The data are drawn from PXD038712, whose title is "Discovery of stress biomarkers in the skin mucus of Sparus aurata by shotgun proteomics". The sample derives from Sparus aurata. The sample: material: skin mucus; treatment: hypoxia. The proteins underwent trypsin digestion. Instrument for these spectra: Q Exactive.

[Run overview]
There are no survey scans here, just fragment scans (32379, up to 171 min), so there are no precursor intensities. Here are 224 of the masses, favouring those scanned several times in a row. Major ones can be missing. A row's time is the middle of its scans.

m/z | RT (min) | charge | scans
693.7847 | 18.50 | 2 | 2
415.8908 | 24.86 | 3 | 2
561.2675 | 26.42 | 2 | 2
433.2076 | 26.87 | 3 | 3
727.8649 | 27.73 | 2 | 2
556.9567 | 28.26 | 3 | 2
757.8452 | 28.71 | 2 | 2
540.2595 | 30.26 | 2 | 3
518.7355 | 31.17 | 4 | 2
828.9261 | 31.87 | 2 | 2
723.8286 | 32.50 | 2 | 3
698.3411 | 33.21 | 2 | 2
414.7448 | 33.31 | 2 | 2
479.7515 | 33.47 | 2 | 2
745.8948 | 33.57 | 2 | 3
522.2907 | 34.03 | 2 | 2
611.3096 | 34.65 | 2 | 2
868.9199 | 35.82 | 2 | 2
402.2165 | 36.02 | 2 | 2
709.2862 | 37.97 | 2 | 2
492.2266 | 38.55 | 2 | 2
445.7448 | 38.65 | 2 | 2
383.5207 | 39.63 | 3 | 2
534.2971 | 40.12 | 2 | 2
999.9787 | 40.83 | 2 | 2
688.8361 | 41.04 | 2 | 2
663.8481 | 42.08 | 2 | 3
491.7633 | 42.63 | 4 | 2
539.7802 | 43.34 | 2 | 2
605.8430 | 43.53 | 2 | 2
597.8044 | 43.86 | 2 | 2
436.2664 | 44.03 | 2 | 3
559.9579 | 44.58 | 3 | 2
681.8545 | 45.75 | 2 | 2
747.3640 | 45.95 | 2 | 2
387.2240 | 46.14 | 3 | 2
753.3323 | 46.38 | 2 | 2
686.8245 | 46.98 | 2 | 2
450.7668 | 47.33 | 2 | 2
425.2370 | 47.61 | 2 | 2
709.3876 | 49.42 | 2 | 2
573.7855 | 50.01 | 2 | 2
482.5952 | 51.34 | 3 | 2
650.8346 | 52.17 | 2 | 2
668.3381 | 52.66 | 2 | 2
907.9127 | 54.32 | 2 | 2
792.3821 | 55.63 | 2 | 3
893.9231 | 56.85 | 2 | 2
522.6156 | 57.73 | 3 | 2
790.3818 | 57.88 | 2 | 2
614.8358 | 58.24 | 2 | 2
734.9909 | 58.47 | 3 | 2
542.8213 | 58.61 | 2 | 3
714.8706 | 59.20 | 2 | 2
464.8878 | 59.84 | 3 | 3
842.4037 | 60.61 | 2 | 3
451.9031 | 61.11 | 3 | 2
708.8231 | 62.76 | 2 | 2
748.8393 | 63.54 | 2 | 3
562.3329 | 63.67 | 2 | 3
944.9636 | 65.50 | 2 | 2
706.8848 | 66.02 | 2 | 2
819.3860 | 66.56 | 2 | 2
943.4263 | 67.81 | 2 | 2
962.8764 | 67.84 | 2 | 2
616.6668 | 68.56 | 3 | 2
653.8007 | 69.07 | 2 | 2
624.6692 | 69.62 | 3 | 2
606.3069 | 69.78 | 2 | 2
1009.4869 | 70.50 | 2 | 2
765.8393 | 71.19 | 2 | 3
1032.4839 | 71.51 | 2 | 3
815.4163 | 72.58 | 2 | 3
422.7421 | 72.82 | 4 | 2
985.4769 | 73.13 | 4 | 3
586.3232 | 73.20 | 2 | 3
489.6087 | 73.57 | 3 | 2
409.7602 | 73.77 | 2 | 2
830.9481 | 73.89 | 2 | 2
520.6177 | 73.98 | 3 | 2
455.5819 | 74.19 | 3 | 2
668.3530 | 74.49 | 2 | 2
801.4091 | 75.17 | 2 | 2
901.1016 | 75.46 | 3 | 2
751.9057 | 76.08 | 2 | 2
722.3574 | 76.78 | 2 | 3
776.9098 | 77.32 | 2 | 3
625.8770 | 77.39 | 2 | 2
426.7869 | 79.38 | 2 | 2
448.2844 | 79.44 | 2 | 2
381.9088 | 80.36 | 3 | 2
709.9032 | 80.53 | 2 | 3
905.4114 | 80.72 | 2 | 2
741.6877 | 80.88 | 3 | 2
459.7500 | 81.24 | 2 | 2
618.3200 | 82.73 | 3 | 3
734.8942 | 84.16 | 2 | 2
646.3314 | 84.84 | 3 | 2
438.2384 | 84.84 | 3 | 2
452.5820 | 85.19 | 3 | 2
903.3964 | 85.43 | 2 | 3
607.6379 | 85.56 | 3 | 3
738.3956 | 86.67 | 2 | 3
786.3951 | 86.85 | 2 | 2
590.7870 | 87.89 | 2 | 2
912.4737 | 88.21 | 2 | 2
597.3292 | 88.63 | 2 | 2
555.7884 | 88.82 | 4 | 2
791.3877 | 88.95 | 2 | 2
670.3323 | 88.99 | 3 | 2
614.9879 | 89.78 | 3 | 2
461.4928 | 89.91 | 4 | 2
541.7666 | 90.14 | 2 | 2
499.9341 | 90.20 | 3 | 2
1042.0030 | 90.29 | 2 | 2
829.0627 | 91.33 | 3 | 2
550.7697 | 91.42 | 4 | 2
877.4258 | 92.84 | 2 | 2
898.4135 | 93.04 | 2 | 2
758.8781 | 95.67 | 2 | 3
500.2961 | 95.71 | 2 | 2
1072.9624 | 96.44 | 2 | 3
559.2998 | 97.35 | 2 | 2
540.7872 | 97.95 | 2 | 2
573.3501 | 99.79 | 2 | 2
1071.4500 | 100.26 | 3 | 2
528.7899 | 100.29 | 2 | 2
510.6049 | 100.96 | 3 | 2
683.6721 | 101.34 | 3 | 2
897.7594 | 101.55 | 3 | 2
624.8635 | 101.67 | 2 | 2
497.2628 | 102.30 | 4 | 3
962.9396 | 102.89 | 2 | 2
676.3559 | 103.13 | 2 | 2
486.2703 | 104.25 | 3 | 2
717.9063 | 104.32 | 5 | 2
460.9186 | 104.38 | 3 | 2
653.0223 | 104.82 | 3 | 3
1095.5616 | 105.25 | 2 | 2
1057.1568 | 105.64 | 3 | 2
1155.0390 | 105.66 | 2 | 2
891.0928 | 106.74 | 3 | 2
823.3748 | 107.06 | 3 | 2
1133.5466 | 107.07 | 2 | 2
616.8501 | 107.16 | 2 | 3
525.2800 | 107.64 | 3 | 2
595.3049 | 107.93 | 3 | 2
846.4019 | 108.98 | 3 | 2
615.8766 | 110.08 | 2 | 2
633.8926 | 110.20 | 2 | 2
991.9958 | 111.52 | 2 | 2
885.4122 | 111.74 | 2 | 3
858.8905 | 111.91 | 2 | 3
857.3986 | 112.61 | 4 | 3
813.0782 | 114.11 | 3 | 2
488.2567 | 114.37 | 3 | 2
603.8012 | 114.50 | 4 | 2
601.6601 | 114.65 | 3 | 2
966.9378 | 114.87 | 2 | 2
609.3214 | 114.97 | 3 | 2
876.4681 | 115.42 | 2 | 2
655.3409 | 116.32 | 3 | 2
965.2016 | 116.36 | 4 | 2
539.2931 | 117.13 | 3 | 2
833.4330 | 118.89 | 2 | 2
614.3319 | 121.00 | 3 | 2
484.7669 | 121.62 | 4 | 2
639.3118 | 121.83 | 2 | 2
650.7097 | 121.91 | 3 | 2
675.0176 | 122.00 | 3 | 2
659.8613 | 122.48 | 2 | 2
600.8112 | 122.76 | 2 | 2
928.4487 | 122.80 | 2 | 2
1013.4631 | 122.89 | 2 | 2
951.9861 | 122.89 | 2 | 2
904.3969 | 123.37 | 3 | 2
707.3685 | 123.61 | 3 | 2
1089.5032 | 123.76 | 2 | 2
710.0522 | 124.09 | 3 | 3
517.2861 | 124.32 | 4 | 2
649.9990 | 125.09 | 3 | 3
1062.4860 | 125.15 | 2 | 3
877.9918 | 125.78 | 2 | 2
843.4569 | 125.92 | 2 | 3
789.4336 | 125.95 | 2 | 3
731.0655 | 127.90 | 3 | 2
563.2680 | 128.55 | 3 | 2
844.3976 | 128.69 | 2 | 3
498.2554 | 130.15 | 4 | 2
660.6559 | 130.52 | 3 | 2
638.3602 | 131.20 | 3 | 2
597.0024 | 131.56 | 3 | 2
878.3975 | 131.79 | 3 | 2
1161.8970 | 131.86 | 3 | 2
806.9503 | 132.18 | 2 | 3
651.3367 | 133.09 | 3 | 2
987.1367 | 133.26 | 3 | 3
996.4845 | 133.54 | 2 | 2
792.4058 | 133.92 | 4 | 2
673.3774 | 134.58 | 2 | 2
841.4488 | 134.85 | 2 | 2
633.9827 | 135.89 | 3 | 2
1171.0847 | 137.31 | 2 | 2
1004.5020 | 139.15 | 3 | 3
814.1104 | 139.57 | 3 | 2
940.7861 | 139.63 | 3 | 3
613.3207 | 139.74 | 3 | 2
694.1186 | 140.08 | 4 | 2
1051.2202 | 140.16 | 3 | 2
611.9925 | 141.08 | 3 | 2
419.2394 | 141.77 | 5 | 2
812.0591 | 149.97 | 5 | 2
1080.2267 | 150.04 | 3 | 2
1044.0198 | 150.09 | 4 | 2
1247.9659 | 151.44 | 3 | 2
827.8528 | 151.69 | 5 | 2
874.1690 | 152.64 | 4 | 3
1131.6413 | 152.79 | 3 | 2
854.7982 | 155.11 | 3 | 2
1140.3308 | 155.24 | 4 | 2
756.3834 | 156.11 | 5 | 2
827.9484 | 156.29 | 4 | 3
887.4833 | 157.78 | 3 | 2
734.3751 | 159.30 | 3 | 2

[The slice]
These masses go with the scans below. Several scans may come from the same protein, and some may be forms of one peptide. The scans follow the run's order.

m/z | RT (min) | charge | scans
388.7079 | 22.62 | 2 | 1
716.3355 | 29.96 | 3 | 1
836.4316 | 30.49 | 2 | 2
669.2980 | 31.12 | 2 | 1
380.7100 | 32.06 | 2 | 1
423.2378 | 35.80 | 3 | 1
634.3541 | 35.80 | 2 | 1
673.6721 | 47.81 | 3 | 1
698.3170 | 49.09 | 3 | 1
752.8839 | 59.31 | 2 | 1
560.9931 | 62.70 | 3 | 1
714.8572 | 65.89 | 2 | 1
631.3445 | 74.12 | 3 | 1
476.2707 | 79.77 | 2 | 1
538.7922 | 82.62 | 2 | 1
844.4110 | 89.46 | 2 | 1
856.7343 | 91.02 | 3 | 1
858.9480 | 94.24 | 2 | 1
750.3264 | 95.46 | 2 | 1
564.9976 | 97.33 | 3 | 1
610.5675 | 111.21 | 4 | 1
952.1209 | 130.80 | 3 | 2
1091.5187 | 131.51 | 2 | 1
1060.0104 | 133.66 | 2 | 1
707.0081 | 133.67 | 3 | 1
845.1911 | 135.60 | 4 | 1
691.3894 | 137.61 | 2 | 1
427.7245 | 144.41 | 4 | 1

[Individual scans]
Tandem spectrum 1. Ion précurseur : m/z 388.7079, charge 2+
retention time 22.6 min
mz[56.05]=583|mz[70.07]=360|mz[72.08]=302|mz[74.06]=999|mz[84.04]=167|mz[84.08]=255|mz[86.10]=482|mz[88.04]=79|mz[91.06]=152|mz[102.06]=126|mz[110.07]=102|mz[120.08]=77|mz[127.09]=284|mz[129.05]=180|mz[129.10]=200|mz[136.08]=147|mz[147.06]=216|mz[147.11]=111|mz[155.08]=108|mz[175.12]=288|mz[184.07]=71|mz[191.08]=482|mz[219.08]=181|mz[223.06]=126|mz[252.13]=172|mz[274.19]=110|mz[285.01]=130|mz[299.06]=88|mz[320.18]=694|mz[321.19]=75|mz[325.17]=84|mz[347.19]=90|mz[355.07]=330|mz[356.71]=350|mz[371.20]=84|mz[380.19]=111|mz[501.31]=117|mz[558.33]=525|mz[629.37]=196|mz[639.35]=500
Proposed peptide: M[+15.9949]AGINVR
Estimated confidence: near certain, 99%
From: T-complex protein 1 subunit delta (CCT4, A0A671TEU4)
Labelled peaks:
72.08  V immonium
86.10  L/I immonium
155.08  b2-CH4SO
175.12  y1
191.08  a2
219.08  b2
274.19  y2
356.71  p-CH4SO²⁺
371.20  y3-NH3
380.19  p-NH3²⁺
501.31  y4
558.33  y5
629.37  y6

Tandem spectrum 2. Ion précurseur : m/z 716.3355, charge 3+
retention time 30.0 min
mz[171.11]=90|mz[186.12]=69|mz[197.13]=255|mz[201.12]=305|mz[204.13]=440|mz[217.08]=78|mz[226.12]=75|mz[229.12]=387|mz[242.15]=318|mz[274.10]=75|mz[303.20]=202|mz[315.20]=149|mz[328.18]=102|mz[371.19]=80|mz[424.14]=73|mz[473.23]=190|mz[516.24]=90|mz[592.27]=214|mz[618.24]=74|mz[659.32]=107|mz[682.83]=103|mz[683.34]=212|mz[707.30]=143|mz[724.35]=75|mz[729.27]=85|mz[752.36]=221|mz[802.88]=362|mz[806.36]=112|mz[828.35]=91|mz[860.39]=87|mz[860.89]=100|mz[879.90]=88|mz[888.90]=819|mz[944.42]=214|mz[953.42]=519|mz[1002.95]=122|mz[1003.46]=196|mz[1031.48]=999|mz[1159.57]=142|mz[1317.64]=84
Proposed peptide: AAVEGDTGESAKPQVDC[+57.0215]EVGK
Estimated confidence: near certain, 99%
From: Protein RRP5 homolog (PDCD11, A0A671UAU2)
Labelled peaks:
171.11  internal AV
186.12  y2-H2O
201.12  internal VE-CO
204.13  y2
217.08  internal DT
226.12  internal PQ
229.12  internal VE
242.15  b3
274.10  internal GDT
303.20  y3
371.19  b4
516.24  y9²⁺
592.27  y5
659.32  y12²⁺
707.30  y6
752.36  y14²⁺
802.88  y15²⁺
806.36  y7
860.39  y16²⁺
860.89  y16²⁺+i
879.90  y17-H2O²⁺
888.90  y17²⁺
944.42  y18-H2O²⁺
953.42  y18²⁺
1002.95  y19²⁺
1003.46  y19²⁺+i
1031.48  y9
1159.57  y10
1317.64  y12

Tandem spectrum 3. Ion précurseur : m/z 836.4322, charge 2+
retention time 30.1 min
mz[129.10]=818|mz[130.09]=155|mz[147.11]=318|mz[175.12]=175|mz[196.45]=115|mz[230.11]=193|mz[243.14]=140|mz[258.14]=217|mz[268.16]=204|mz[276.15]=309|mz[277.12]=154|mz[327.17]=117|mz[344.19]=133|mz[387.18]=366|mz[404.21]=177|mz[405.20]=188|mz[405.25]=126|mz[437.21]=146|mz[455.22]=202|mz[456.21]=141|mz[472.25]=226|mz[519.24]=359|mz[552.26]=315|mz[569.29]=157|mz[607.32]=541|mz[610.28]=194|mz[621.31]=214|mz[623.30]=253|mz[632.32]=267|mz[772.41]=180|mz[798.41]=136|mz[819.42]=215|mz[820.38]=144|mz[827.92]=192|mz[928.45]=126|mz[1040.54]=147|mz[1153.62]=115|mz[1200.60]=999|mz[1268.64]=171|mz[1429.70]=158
Proposed peptide: KNTQPTQEIIDQEK
Estimated confidence: near certain, 99%
From: Thymosin beta (tmsb1, A0A671W855)
Labelled peaks:
129.10  y1-H2O
130.09  y1-NH3
147.11  y1
230.11  internal TQ
243.14  b2
258.14  y2-H2O
276.15  y2
327.17  b3-NH3
344.19  b3
387.18  y3-NH3
404.21  y3
455.22  b4-NH3
456.21  internal PTQE
472.25  b4
519.24  y4
569.29  b5
632.32  y5
798.41  b7
827.92  p-NH3²⁺
1040.54  b9
1153.62  b10
1200.60  y10
1268.64  b11
1429.70  y12

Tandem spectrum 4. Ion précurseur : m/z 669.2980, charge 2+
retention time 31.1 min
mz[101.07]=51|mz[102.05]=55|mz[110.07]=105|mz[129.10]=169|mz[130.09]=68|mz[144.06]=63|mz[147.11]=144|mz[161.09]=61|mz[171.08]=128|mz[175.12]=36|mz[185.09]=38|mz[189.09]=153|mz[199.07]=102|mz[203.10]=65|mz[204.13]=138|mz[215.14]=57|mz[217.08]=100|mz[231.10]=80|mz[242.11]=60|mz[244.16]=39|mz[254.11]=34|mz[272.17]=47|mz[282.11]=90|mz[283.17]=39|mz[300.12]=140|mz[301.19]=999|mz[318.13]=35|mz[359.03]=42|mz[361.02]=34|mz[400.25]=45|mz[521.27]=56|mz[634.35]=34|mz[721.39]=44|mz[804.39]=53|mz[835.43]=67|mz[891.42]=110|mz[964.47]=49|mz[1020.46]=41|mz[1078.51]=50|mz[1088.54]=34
Proposed peptide: DTTESGSEMVPGK
Estimated confidence: near certain, 99%
From: Regulator of chromosome condensation 1 (RCC1, A0A671W5U6)
Labelled peaks:
102.05  E immonium
129.10  y1-H2O
130.09  y1-NH3
147.11  y1
185.09  internal TT-H2O
189.09  a2
199.07  b2-H2O
203.10  internal TT
204.13  y2
217.08  b2
231.10  internal TE
283.17  y3-H2O
300.12  b3-H2O
301.19  y3
318.13  b3
400.25  y4
804.39  y8
891.42  y9
1020.46  y10

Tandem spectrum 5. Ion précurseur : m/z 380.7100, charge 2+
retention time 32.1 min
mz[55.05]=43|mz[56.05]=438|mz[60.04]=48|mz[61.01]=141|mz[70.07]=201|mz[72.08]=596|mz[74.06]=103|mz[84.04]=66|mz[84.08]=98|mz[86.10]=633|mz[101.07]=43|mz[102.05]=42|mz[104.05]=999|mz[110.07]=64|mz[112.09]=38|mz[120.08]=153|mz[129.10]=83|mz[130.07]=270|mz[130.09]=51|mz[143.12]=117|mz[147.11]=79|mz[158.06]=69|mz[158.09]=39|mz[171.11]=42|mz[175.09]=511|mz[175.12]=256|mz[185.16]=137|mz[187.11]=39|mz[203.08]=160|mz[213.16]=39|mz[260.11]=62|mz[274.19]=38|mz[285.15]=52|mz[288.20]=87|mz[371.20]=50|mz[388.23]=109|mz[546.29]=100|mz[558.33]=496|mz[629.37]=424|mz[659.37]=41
Against scan 1, this peptide measures about 16.00 Da lighter. Shared peaks include that scan's y1, y2, y5 and y6. Shifted by that mass: that scan's b2 to 203.08.
Proposed peptide: MAGINVR
Estimated confidence: near certain, 99%
From: T-complex protein 1 subunit delta (CCT4, A0A671TEU4)
Labelled peaks:
72.08  V immonium
86.10  L/I immonium
104.05  M immonium
112.09  R-NH3 immonium
143.12  internal GI-CO
158.09  y1-NH3
171.11  internal GI
175.09  a2
175.12  y1
203.08  b2
260.11  b3
274.19  y2
285.15  internal GIN
371.20  y3-NH3
388.23  y3
558.33  y5
629.37  y6

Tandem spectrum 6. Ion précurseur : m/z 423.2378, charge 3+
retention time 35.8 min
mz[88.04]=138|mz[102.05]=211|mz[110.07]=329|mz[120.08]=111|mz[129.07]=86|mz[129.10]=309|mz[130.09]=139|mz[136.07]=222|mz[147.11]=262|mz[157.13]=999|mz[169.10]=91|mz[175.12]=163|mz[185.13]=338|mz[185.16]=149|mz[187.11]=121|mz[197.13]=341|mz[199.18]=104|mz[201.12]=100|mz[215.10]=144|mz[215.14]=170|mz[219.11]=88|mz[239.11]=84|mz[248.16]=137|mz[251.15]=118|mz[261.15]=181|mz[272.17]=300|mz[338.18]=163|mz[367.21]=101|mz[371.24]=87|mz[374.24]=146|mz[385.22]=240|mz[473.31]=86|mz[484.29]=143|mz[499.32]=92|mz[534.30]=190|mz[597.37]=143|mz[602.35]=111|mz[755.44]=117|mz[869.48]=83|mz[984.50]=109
Proposed peptide: ALVDNGTLVHTK
Estimated confidence: near certain, 99%
From: Histone H1 (A0A671VCQ7)
Labelled peaks:
88.04  D immonium
110.07  H immonium
129.10  y1-H2O
130.09  y1-NH3
147.11  y1
157.13  a2
185.13  b2
187.11  internal VD-CO
197.13  internal TL-H2O
215.10  internal VD
215.14  internal TL
239.11  internal HT
248.16  y2
338.18  internal VHT
367.21  y3-H2O
385.22  y3
484.29  y4
597.37  y5
755.44  y7
869.48  y8
984.50  y9

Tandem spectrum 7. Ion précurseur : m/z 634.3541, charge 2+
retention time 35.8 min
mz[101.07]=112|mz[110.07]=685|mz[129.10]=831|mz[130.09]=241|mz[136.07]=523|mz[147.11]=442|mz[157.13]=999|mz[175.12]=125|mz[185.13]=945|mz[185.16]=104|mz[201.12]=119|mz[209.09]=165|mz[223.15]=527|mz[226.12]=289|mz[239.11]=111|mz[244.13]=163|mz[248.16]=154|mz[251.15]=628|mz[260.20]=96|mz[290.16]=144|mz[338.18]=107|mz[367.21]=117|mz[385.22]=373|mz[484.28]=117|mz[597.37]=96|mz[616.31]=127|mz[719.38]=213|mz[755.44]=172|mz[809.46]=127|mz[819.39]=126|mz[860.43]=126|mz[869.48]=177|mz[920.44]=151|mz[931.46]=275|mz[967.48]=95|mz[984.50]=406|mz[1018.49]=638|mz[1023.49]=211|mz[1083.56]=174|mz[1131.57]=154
The same neutral mass as scan 6, in a different charge state and at about the same time. Shared peaks include scan 6's y1, y2, y3, y4, y5, y7, y8 and y9.
Proposed peptide: ALVDNGTLVHTK
Estimated confidence: near certain, 99%
From: Histone H1 (A0A671VCQ7)
Labelled peaks:
110.07  H immonium
129.10  y1-H2O
130.09  y1-NH3
147.11  y1
157.13  a2
185.13  b2
239.11  internal HT
248.16  y2
367.21  y3-H2O
385.22  y3
484.28  y4
597.37  y5
755.44  y7
869.48  y8
967.48  y9-NH3
984.50  y9
1083.56  y10
Likely co-fragmented peptide: HLSPDGQYVPR, charge 2, m/z 634.82; its peaks: y1 175.12, b2 251.15, b3 338.18, y6 719.38, y8 931.46, y9 1018.49, y10 1131.57

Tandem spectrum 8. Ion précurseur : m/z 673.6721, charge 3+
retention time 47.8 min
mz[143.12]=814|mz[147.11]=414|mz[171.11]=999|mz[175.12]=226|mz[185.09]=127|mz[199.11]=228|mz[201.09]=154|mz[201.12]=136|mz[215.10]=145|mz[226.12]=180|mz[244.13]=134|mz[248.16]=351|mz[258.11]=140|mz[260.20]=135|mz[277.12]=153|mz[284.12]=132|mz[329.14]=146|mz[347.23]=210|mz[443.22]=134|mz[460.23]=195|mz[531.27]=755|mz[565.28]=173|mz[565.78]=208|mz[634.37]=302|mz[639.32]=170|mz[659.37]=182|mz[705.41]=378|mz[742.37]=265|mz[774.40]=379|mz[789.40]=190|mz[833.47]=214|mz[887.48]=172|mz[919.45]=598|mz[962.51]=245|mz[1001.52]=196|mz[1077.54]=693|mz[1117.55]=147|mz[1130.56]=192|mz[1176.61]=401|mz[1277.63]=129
Proposed peptide: ADKQEAVFENLDKPGETK
Estimated confidence: near certain, 99%
From: Sulfide:quinone oxidoreductase, mitochondrial (SQOR, A0A671WFM4)
Labelled peaks:
147.11  y1
248.16  y2
284.12  internal PGE
329.14  internal QEA
443.22  b4
531.27  y5
565.78  y10²⁺
639.32  y11²⁺
659.37  y6
742.37  b7
774.40  y7
887.48  y8
1001.52  y9
1130.56  y10
1277.63  y11
Likely co-fragmented peptide: AVVDEQASTVSLK, charge 2, m/z 673.86; its peaks: b2 171.11, y2 260.20, y3 347.23, y6 634.37, y7 705.41, y8 833.47, y9 962.51, y10 1077.54, y11 1176.61

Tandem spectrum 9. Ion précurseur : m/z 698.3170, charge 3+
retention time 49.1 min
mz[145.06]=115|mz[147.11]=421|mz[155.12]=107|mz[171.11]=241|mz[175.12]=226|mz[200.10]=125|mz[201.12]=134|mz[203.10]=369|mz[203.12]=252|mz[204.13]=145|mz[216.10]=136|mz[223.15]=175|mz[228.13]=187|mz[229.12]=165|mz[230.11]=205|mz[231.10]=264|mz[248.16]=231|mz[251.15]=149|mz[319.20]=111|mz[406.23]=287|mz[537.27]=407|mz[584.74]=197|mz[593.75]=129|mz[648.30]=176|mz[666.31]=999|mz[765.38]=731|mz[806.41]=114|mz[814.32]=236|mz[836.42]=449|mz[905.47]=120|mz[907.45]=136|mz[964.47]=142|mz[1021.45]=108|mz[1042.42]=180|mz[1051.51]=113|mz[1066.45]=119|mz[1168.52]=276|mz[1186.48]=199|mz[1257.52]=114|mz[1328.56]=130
Proposed peptide: unknown

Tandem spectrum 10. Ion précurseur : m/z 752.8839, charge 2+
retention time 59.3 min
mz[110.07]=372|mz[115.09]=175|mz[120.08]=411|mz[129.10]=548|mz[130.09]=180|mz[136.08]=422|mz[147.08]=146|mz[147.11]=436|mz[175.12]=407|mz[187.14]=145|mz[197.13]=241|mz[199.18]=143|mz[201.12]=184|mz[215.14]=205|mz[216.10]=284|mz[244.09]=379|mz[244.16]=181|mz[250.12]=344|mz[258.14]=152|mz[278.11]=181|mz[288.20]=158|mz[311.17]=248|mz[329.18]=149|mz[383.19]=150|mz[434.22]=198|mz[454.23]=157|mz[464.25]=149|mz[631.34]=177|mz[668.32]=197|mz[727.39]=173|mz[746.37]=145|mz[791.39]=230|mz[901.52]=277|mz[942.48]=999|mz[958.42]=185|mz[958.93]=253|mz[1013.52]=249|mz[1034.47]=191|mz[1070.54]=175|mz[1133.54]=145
Proposed peptide: LTNYAPVDAAVDQK
Estimated confidence: near certain, 99%
From: Bifunctional lysine-specific demethylase and histidyl-hydroxylase (riox1, A0A671XWF9)
Labelled peaks:
129.10  y1-H2O
130.09  y1-NH3
136.08  Y immonium
147.11  y1
187.14  a2
197.13  b2-H2O
215.14  b2
258.14  y2-NH3
311.17  b3-H2O
329.18  b3
383.19  internal APVD
454.23  internal PVDAA
631.34  y6
746.37  y7
942.48  y9
1013.52  y10

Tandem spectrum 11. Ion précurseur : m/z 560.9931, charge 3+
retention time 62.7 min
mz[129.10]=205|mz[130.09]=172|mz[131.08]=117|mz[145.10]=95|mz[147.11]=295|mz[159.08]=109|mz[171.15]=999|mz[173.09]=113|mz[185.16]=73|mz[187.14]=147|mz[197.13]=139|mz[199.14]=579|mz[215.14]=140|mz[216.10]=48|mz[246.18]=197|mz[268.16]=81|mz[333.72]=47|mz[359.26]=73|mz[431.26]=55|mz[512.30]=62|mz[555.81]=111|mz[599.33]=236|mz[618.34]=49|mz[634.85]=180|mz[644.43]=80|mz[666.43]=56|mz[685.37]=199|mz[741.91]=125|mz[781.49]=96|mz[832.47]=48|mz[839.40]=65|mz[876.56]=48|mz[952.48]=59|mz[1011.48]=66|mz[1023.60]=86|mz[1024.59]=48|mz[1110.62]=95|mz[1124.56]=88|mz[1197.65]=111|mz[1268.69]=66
Proposed peptide: VVLTASSGGQHTALLVK
Estimated confidence: near certain, 99%
From: Regulator of chromosome condensation 1 (RCC1, A0A671W5U6)
Labelled peaks:
129.10  y1-H2O
130.09  y1-NH3
131.08  internal AS-CO
145.10  internal TA-CO
147.11  y1
159.08  internal AS
171.15  a2
173.09  internal TA
187.14  internal LT-CO
197.13  internal LT-H2O
199.14  b2
215.14  internal LT
246.18  y2
359.26  y3
512.30  y10²⁺
555.81  y11²⁺
599.33  y12²⁺
634.85  y13²⁺
644.43  y6
685.37  y14²⁺
741.91  y15²⁺
781.49  y7
1110.62  y11
1197.65  y12
1268.69  y13

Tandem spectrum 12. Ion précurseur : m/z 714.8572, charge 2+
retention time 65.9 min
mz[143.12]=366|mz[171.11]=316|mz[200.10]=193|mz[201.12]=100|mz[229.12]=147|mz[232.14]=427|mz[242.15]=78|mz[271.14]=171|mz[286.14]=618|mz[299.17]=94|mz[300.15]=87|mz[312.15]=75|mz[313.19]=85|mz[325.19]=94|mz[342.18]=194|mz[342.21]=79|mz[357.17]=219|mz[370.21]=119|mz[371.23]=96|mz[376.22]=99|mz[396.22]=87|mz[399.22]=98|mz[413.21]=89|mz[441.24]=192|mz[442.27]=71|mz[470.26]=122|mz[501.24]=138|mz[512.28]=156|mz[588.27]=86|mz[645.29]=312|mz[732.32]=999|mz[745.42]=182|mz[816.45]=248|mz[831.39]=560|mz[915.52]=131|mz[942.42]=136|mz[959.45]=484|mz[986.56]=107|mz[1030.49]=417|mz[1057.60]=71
Proposed peptide: GIDLAQVSGSGPDGR
Estimated confidence: near certain, 99%
From: Acetyltransferase component of pyruvate dehydrogenase complex (DLAT, A0A671VAA6)
Labelled peaks:
143.12  a2
171.11  b2
200.10  internal AQ
201.12  internal ID-CO
229.12  internal ID
232.14  y2
286.14  b3
299.17  internal AQV
300.15  internal DLA
313.19  internal LAQ
371.23  a4
399.22  b4
470.26  b5
501.24  y5
588.27  y6
645.29  y7
732.32  y8
831.39  y9
942.42  y10-NH3
959.45  y10
1030.49  y11

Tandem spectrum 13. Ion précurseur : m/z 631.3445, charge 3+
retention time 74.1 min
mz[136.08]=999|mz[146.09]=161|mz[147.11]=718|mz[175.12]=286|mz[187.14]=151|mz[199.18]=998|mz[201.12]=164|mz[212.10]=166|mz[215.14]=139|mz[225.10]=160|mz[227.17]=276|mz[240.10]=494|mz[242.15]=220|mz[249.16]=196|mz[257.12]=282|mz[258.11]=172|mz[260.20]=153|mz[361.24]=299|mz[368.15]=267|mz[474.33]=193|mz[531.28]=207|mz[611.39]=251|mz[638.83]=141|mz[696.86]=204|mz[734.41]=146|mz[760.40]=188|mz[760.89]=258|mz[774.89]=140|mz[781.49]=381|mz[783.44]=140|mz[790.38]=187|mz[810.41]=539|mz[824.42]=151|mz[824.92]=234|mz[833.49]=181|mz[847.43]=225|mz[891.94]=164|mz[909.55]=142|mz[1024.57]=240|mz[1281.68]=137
Proposed peptide: LLQQQEQDQGLHLTIK
Estimated confidence: near certain, 99%
From: Protein-glutamine gamma-glutamyltransferase 2 (TGM2, A0A671XK09)
Labelled peaks:
147.11  y1
187.14  internal LT-CO
199.18  a2
215.14  internal LT
227.17  b2
240.10  internal QE-H2O
242.15  internal LQ
257.12  internal QQ
258.11  internal QE
260.20  y2
361.24  y3
474.33  y4
611.39  y5
696.86  y12-NH3²⁺
760.40  y13-H2O²⁺
760.89  y13-NH3²⁺
781.49  y7
824.42  y14-H2O²⁺
824.92  y14-NH3²⁺
909.55  y8
1024.57  y9
1281.68  y11

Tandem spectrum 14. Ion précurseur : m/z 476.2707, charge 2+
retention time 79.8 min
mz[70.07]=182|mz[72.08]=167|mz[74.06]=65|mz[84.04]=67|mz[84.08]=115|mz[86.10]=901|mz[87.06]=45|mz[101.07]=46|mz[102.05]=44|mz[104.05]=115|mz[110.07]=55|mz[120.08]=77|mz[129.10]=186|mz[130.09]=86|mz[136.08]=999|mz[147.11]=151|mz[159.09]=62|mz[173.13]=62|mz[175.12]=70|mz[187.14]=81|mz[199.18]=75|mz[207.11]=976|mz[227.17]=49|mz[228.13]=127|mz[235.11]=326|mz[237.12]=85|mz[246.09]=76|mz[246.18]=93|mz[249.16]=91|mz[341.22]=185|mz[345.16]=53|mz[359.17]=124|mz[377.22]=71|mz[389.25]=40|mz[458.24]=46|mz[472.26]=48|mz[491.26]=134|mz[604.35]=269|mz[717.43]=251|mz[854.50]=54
Proposed peptide: AYILNMVK
Estimated confidence: near certain, 99%
From: T-complex protein 1 subunit delta (CCT4, A0A671TEU4)
Labelled peaks:
72.08  V immonium
84.08  K-NH3 immonium
86.10  L/I immonium
87.06  N immonium
104.05  M immonium
129.10  y1-H2O
130.09  y1-NH3
136.08  Y immonium
147.11  y1
199.18  internal IL-CO
207.11  a2
227.17  internal IL
228.13  internal LN
235.11  b2
246.09  internal NM
246.18  y2
341.22  internal ILN
345.16  internal NMV
359.17  internal LNM
377.22  y3
458.24  internal LNMV
472.26  internal ILNM
491.26  y4
604.35  y5
717.43  y6

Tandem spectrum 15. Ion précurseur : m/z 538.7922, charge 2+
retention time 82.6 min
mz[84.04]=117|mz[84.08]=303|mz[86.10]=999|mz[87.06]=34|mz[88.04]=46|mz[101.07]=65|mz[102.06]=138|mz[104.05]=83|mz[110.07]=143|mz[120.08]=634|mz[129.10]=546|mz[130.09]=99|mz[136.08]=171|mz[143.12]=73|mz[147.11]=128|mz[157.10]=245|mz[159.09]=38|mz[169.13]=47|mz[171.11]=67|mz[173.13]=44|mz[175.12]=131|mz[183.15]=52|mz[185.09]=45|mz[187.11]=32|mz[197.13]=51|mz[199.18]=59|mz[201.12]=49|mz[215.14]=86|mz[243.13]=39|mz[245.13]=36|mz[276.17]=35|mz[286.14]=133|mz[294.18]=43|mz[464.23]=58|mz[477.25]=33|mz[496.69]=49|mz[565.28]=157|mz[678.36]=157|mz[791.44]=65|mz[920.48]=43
Proposed peptide: GVEILTAMSR
Estimated confidence: near certain, 99%
From: T-complex protein 1 subunit delta (CCT4, A0A671TEU4)
Labelled peaks:
84.04  E-H2O immonium
86.10  L/I immonium
102.06  E immonium
104.05  M immonium
129.10  a2
157.10  b2
175.12  y1
197.13  internal LT-H2O
215.14  internal LT
243.13  internal EI
245.13  y2-NH3
286.14  b3
464.23  y4
565.28  y5
678.36  y6
791.44  y7
920.48  y8

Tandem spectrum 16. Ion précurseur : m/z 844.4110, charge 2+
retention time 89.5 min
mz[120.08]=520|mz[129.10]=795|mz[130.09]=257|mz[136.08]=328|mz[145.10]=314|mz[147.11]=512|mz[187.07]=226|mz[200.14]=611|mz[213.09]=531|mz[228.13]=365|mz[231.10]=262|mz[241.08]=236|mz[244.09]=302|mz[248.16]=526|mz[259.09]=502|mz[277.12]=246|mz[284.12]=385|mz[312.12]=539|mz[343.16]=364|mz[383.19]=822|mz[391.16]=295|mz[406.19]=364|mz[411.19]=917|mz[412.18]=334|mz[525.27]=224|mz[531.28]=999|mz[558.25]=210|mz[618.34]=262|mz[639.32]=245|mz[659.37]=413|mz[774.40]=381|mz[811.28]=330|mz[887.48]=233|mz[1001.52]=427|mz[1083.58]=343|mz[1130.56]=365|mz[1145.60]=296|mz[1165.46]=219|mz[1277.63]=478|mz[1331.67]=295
Compared with scan 8, this peptide measures about 331.19 Da lighter. Shared peaks include that scan's y5, y6, y7, y8, y9, y10, y11 and y11²⁺. Shifted by that mass: scan 8's b7 to 411.19 (b4 here).
Proposed peptide: [-17.0265]-QEAVFENLDKPGETK
Estimated confidence: near certain, 99%
From: Sulfide:quinone oxidoreductase, mitochondrial (SQOR, A0A671WFM4)
Labelled peaks:
120.08  F immonium
129.10  y1-H2O
130.09  y1-NH3
147.11  y1
187.07  internal GE
200.14  internal NL-CO
213.09  a2
228.13  internal NL
231.10  internal ET
241.08  b2
244.09  internal EN
248.16  y2
277.12  internal FE
284.12  a3
312.12  b3
343.16  internal NLD
383.19  a4
391.16  internal FEN
411.19  b4
531.28  y5
558.25  b5
639.32  y11²⁺
659.37  y6
774.40  y7
887.48  y8
1001.52  y9
1130.56  y10
1277.63  y11

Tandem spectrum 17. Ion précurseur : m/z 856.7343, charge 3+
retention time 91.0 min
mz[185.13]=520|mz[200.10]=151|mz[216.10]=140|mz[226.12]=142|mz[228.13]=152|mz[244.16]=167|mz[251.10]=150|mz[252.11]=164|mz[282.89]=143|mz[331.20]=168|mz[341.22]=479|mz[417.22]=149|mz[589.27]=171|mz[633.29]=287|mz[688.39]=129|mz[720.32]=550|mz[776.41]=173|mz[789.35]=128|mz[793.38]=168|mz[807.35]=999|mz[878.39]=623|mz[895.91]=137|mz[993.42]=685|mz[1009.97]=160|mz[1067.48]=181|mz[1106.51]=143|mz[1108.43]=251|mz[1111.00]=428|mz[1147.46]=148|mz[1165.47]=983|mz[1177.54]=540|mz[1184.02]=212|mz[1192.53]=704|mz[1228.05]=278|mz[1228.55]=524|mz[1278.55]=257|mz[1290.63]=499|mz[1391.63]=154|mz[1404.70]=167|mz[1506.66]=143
Proposed peptide: IAYSDEVRNELLGDDASSSENQR
Estimated confidence: near certain, 99%
From: Vesicle transport through interaction with t-SNAREs 1A (VTI1A, A0A671YJL9)
Labelled peaks:
185.13  b2
251.10  internal YS
417.22  y3
589.27  b10²⁺
633.29  y5
720.32  y6
789.35  y7-H2O
807.35  y7
878.39  y8
895.91  y16²⁺
993.42  y9
1009.97  y18²⁺
1067.48  y19²⁺
1111.00  y20²⁺
1147.46  y11-H2O
1165.47  y11
1177.54  b10
1184.02  y21-NH3²⁺
1192.53  y21²⁺
1228.05  y22²⁺
1228.55  y22²⁺+i
1278.55  y12
1290.63  b11
1391.63  y13

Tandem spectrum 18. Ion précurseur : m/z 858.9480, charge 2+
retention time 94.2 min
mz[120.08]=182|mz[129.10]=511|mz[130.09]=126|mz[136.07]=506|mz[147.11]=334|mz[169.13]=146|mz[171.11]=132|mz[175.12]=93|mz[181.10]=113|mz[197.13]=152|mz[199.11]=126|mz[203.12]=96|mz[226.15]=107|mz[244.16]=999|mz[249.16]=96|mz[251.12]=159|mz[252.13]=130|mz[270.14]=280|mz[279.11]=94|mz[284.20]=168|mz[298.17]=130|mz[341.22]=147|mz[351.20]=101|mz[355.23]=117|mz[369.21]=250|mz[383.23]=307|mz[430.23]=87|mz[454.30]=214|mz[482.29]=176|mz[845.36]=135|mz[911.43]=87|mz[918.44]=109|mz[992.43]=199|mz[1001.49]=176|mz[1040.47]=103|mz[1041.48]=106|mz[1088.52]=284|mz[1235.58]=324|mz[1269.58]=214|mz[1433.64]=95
Proposed peptide: VPTALFSGGQDTLADPK
Estimated confidence: near certain, 99%
From: Lipase (LIPA, A0A671XFV7)
Labelled peaks:
120.08  F immonium
129.10  y1-H2O
130.09  y1-NH3
147.11  y1
169.13  a2
171.11  internal PT-CO
181.10  internal PT-H2O
197.13  b2
199.11  internal PT
226.15  y2-H2O
244.16  y2
252.13  internal PTA-H2O
270.14  internal PTA
298.17  b3
341.22  a4
351.20  b4-H2O
369.21  b4
383.23  internal PTAL
430.23  y4
454.30  a5
482.29  b5
1001.49  y10
1088.52  y11
1235.58  y12

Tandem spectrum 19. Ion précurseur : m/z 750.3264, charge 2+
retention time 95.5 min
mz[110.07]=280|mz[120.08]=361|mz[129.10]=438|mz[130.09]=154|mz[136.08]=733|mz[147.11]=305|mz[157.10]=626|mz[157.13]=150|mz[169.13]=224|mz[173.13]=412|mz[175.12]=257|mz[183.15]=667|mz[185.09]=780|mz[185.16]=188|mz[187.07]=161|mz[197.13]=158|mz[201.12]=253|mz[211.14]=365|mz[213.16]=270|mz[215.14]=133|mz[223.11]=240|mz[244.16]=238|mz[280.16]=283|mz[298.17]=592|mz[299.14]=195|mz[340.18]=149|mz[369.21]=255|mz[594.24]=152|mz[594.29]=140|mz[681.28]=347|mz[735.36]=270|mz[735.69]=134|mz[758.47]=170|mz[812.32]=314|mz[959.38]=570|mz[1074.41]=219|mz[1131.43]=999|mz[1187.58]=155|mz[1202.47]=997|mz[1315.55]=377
Proposed peptide: SPLAGDFMSMQC[+57.0215]R
Estimated confidence: near certain, 99%
From: Actin-like protein 6A (ACTL6A, A0A671Z003)
Labelled peaks:
120.08  F immonium
157.10  a2
175.12  y1
183.15  internal PL-CO
185.09  b2
211.14  internal PL
280.16  b3-H2O
298.17  b3
369.21  b4
594.24  y4
681.28  y5
812.32  y6
959.38  y7
1074.41  y8
1131.43  y9
1202.47  y10
1315.55  y11

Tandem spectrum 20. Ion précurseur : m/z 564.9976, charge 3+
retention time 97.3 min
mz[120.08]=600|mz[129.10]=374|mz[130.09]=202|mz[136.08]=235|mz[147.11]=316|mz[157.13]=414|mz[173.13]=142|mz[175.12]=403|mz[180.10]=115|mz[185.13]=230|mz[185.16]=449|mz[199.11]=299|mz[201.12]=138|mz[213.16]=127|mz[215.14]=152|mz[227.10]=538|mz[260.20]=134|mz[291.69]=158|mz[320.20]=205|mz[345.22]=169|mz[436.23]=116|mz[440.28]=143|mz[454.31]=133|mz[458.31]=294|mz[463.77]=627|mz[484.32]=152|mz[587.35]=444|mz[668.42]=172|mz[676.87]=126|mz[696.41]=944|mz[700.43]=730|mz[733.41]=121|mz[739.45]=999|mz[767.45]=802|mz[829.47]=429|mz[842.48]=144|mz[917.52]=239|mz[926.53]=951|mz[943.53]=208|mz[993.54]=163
Proposed peptide: RALIAGGGAPEIELAVR
Estimated confidence: near certain, 99%
From: T-complex protein 1 subunit delta (CCT4, A0A671TEU4)
Labelled peaks:
157.13  internal AL-CO
175.12  y1
185.13  internal AL
199.11  internal PE-CO
227.10  internal PE
291.69  b6²⁺
320.20  b7²⁺
345.22  y3
454.31  b4
458.31  y4
463.77  y8²⁺
587.35  y5
668.42  a8
696.41  b8
700.43  y6
739.45  a9
767.45  b9
829.47  y7
926.53  y8
993.54  b11

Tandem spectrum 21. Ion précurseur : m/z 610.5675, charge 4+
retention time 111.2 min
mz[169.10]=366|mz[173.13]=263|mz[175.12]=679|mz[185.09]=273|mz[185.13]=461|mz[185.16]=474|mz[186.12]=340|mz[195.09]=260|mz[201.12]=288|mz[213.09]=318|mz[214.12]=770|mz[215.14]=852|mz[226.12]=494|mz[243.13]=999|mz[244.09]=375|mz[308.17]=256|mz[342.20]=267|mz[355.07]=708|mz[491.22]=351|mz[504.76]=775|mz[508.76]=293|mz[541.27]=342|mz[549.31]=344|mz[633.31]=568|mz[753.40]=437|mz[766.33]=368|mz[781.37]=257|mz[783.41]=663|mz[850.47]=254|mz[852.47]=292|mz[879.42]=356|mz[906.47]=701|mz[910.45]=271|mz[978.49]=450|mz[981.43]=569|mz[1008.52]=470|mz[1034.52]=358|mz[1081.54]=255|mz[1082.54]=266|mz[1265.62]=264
Proposed peptide: VNVLGHLQQGGAPSPFDRNFGTK
Estimated confidence: toss-up, 60%
From: ATP-dependent 6-phosphofructokinase (PFKL, A0A671Z490), if the peptide is right
Labelled peaks:
186.12  a2
214.12  b2
541.27  y9²⁺
633.31  y11²⁺
781.37  y15-NH3²⁺
910.45  y17²⁺
1081.54  y9
1082.54  y9+i
1265.62  y11

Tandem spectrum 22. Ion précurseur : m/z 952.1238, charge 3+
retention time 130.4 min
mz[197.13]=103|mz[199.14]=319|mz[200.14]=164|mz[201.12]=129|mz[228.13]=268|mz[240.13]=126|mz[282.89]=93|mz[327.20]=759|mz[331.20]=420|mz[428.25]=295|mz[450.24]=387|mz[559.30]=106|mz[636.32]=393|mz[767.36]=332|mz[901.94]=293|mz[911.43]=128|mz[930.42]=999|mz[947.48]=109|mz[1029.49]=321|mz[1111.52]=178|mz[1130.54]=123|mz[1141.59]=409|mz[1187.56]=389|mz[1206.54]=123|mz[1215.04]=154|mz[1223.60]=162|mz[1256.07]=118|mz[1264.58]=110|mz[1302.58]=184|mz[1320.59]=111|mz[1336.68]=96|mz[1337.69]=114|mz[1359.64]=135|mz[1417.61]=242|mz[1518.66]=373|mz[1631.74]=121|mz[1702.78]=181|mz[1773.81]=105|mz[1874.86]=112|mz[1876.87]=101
Proposed peptide: VVQVSAGDSHTAALTDDGTVYMWGAFR
Estimated confidence: near certain, 99%
From: Regulator of chromosome condensation 1 (RCC1, A0A671W5U6)
Labelled peaks:
199.14  b2
200.14  internal VQ-CO
201.12  internal TV
228.13  internal VQ
327.20  b3
450.24  y4
636.32  y5
767.36  y6
930.42  y7
1029.49  y8
1130.54  y9
1187.56  y10
1206.54  y23-NH3²⁺
1215.04  y23²⁺
1223.60  b13
1256.07  y24-NH3²⁺
1264.58  y24²⁺
1302.58  y11
1336.68  b14
1337.69  b14+i
1417.61  y12
1518.66  y13
1631.74  y14
1702.78  y15
1773.81  y16
1874.86  y17

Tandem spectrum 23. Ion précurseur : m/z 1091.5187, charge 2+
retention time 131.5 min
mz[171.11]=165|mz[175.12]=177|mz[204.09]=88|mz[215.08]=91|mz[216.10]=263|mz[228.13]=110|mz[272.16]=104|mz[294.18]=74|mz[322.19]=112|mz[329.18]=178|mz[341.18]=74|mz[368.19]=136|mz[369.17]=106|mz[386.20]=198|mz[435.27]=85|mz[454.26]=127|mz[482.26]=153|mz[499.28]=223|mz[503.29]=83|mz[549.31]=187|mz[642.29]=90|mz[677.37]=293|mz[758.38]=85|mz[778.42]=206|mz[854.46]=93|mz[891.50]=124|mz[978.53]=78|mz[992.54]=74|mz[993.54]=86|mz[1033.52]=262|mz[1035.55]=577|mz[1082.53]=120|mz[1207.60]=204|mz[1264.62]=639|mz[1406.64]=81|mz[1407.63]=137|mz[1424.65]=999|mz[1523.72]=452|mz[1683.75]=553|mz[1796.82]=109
Proposed peptide: GITNLC[+57.0215]VC[+57.0215]GGDGSLTGANLFR
Estimated confidence: near certain, 99%
From: ATP-dependent 6-phosphofructokinase (PFKL, A0A671Z490)
Labelled peaks:
171.11  b2
175.12  y1
216.10  internal TN
228.13  internal NL
272.16  b3
322.19  y2
329.18  internal ITN
368.19  b4-H2O
369.17  b4-NH3
386.20  b4
435.27  y3
482.26  b5-NH3
499.28  b5
549.31  y4
642.29  b6-NH3
677.37  y6
758.38  b7
778.42  y7
891.50  y8
978.53  y9
1035.55  y10
1207.60  y12
1264.62  y13
1406.64  y14-H2O
1407.63  y14-NH3
1424.65  y14
1523.72  y15
1683.75  y16
1796.82  y17

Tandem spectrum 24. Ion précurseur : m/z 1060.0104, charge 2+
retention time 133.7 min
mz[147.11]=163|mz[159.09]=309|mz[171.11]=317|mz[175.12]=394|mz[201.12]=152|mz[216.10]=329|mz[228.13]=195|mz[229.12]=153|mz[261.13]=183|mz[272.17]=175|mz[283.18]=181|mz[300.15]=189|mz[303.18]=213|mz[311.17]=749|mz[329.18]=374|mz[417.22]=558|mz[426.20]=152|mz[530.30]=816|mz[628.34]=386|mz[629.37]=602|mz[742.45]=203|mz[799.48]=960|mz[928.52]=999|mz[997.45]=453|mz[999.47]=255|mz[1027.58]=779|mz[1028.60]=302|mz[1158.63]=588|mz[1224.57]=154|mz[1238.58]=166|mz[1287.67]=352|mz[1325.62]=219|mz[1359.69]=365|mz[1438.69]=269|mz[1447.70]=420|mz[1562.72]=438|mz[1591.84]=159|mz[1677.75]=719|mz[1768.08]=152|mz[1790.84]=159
Proposed peptide: LGGTIDDC[+57.0215]EMVEGLVLNQR
Estimated confidence: near certain, 99%
From: T-complex protein 1 subunit delta (CCT4, A0A671TEU4)
Labelled peaks:
171.11  b2
175.12  y1
201.12  internal ID-CO
216.10  internal GGT
228.13  b3
229.12  internal ID
300.15  internal EGL
303.18  y2
311.17  b4-H2O
329.18  b4
417.22  y3
530.30  y4
629.37  y5
742.45  y6
799.48  y7
928.52  y8
1027.58  y9
1158.63  y10
1287.67  y11
1447.70  y12
1562.72  y13
1677.75  y14
1790.84  y15

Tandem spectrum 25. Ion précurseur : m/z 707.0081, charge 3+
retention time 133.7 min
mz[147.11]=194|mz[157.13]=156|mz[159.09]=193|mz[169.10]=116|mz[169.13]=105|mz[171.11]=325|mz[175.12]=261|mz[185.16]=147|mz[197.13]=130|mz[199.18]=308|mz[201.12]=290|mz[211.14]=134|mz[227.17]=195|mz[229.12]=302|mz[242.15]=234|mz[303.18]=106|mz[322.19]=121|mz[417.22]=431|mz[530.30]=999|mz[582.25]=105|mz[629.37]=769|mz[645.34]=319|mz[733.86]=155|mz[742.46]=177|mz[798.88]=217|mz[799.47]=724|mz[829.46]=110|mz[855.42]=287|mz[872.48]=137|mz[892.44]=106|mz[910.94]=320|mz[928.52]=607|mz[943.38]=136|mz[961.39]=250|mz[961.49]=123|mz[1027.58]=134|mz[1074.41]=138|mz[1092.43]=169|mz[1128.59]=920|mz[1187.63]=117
Same neutral mass as scan 24, in a different charge state and at about the same time. Shared peaks include scan 24's y2, y3, y4, y5, y6, y7, y8 and y9.
Proposed peptide: LGGTIDDC[+57.0215]EMVEGLVLNQR
Estimated confidence: near certain, 99%
From: T-complex protein 1 subunit delta (CCT4, A0A671TEU4)
Labelled peaks:
171.11  b2
175.12  y1
201.12  internal ID-CO
229.12  internal ID
303.18  y2
417.22  y3
530.30  y4
629.37  y5
742.46  y6
799.47  y7
928.52  y8
943.38  b9-H2O
961.39  b9
1027.58  y9
1074.41  b10-H2O
1092.43  b10

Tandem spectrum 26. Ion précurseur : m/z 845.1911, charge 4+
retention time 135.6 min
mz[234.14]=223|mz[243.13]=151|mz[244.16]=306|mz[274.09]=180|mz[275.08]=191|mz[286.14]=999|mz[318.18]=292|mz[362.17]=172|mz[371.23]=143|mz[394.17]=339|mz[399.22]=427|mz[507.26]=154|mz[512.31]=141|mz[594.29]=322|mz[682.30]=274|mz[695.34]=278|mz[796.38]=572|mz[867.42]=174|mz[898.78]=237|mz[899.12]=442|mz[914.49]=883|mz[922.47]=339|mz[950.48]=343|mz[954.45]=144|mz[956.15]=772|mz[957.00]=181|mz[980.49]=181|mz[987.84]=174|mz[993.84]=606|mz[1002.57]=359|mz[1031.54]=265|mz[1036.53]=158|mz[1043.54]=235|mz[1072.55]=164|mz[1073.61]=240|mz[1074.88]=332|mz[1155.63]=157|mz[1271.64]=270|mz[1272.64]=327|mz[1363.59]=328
Proposed peptide: GVEILTAMSRPVQLSDRETLLNSATTSLC[+57.0215]SK
Estimated confidence: very likely, 90%
From: T-complex protein 1 subunit delta (CCT4, A0A671TEU4)
Labelled peaks:
234.14  y2
243.13  internal EI
286.14  b3
371.23  a4
394.17  y3
399.22  b4
507.26  y4
512.31  b5
594.29  y5
695.34  y6
796.38  y7
867.42  y8
898.78  y24³⁺
899.12  y24³⁺+i
922.47  y25³⁺
954.45  y9
956.15  y26³⁺
993.84  y27³⁺
1031.54  y28³⁺

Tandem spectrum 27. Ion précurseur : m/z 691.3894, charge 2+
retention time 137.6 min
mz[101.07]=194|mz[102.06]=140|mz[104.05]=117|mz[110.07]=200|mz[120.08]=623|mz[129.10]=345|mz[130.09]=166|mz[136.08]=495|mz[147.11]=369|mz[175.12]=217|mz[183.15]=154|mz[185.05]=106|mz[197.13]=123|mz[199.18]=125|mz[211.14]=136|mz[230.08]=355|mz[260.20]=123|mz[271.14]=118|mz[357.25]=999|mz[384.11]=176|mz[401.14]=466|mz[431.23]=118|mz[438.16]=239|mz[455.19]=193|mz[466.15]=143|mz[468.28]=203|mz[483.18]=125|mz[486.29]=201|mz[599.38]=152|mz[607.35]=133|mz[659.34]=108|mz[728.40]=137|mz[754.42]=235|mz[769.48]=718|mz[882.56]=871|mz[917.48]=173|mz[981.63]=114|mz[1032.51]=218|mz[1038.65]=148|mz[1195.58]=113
Proposed peptide: DNNGVIGLLEPLK
Estimated confidence: near certain, 99%
From: Regulator of chromosome condensation 1 (RCC1, A0A671W5U6)
Labelled peaks:
102.06  E immonium
129.10  y1-H2O
130.09  y1-NH3
147.11  y1
183.15  internal PL-CO
211.14  internal PL
230.08  b2
260.20  y2
271.14  internal NGV
357.25  y3
384.11  b4-NH3
401.14  b4
468.28  y4-H2O
483.18  b5-NH3
486.29  y4
599.38  y5
769.48  y7
882.56  y8
981.63  y9
1038.65  y10

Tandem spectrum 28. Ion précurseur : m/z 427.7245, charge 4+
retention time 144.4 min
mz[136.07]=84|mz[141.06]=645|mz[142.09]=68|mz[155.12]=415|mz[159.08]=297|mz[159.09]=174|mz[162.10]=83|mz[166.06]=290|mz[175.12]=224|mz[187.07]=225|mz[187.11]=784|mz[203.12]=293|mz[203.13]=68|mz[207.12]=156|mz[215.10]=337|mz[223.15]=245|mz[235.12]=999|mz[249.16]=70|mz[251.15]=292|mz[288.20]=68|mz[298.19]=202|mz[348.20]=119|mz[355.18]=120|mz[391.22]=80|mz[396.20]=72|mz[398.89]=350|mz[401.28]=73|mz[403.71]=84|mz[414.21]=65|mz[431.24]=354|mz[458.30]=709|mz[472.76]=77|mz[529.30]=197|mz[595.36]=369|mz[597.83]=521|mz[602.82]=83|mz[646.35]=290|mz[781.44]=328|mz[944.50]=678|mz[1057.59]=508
Proposed peptide: ADVMPHLYWHGLLR
Estimated confidence: near certain, 99%
From: Sulfide:quinone oxidoreductase, mitochondrial (SQOR, A0A671WFM4)
Labelled peaks:
136.07  Y immonium
159.08  a2
159.09  W immonium
175.12  y1
187.07  b2
187.11  internal DV-CO
207.12  internal PH-CO
215.10  internal DV
223.15  internal HL-CO
235.12  internal PH
251.15  internal HL
288.20  y2
298.19  y5²⁺
348.20  internal PHL
391.22  y6²⁺
398.89  y9³⁺
401.28  y3
414.21  internal HLY
431.24  y10³⁺
458.30  y4
472.76  y7²⁺
529.30  y8²⁺
595.36  y5
597.83  y9²⁺
646.35  y10²⁺
781.44  y6
944.50  y7
1057.59  y8

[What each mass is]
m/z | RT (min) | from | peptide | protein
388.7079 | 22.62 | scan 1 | M[+15.9949]AGINVR | CCT4
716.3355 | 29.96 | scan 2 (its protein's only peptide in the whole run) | AAVEGDTGESAKPQVDC[+57.0215]EVGK | PDCD11 (rests on one peptide)
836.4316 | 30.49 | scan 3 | KNTQPTQEIIDQEK | tmsb1
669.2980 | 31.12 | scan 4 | DTTESGSEMVPGK | RCC1
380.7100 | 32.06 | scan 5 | MAGINVR | CCT4
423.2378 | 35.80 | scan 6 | ALVDNGTLVHTK | Histone H1 (A0A671VCQ7)
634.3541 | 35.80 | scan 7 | ALVDNGTLVHTK | Histone H1 (A0A671VCQ7)
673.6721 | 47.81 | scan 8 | ADKQEAVFENLDKPGETK | SQOR
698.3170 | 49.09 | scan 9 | unknown | -
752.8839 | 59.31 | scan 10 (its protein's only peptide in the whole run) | LTNYAPVDAAVDQK | riox1 (rests on one peptide)
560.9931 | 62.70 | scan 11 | VVLTASSGGQHTALLVK | RCC1
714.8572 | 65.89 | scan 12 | GIDLAQVSGSGPDGR | DLAT
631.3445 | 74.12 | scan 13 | LLQQQEQDQGLHLTIK | TGM2
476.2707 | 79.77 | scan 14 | AYILNMVK | CCT4
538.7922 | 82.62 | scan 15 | GVEILTAMSR | CCT4
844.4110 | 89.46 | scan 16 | [-17.0265]-QEAVFENLDKPGETK | SQOR
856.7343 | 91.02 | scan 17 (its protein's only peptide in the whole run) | IAYSDEVRNELLGDDASSSENQR | VTI1A (rests on one peptide)
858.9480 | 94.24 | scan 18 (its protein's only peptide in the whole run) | VPTALFSGGQDTLADPK | LIPA (rests on one peptide)
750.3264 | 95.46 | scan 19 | SPLAGDFMSMQC[+57.0215]R | ACTL6A
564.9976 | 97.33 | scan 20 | RALIAGGGAPEIELAVR | CCT4
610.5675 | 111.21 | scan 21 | VNVLGHLQQGGAPSPFDRNFGTK (uncertain) | PFKL, if the peptide is right
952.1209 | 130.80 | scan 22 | VVQVSAGDSHTAALTDDGTVYMWGAFR | RCC1
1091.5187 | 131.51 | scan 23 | GITNLC[+57.0215]VC[+57.0215]GGDGSLTGANLFR | PFKL
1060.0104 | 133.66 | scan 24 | LGGTIDDC[+57.0215]EMVEGLVLNQR | CCT4
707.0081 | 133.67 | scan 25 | LGGTIDDC[+57.0215]EMVEGLVLNQR | CCT4
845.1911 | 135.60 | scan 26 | GVEILTAMSRPVQLSDRETLLNSATTSLC[+57.0215]SK | CCT4
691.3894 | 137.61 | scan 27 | DNNGVIGLLEPLK | RCC1
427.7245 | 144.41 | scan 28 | ADVMPHLYWHGLLR | SQOR

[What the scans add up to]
- Scans 1, 5, 14, 15, 20, 24, 25 and 26: 6 peptides of T-complex protein 1 subunit delta (CCT4, A0A671TEU4). These scans cover residues 146-176, 216-234, 283-290, 421-437 and 492-498 of its 541 residues.
- Scans 4, 11, 22 and 27: 4 peptides of Regulator of chromosome condensation 1 (RCC1, A0A671W5U6). These scans cover residues 104-116, 123-162 and 403-419 of its 424 residues.
- Scans 8, 16 and 28: 3 peptides of Sulfide:quinone oxidoreductase, mitochondrial (SQOR, A0A671WFM4). These scans cover residues 326-343 and 477-490 of its 508 residues.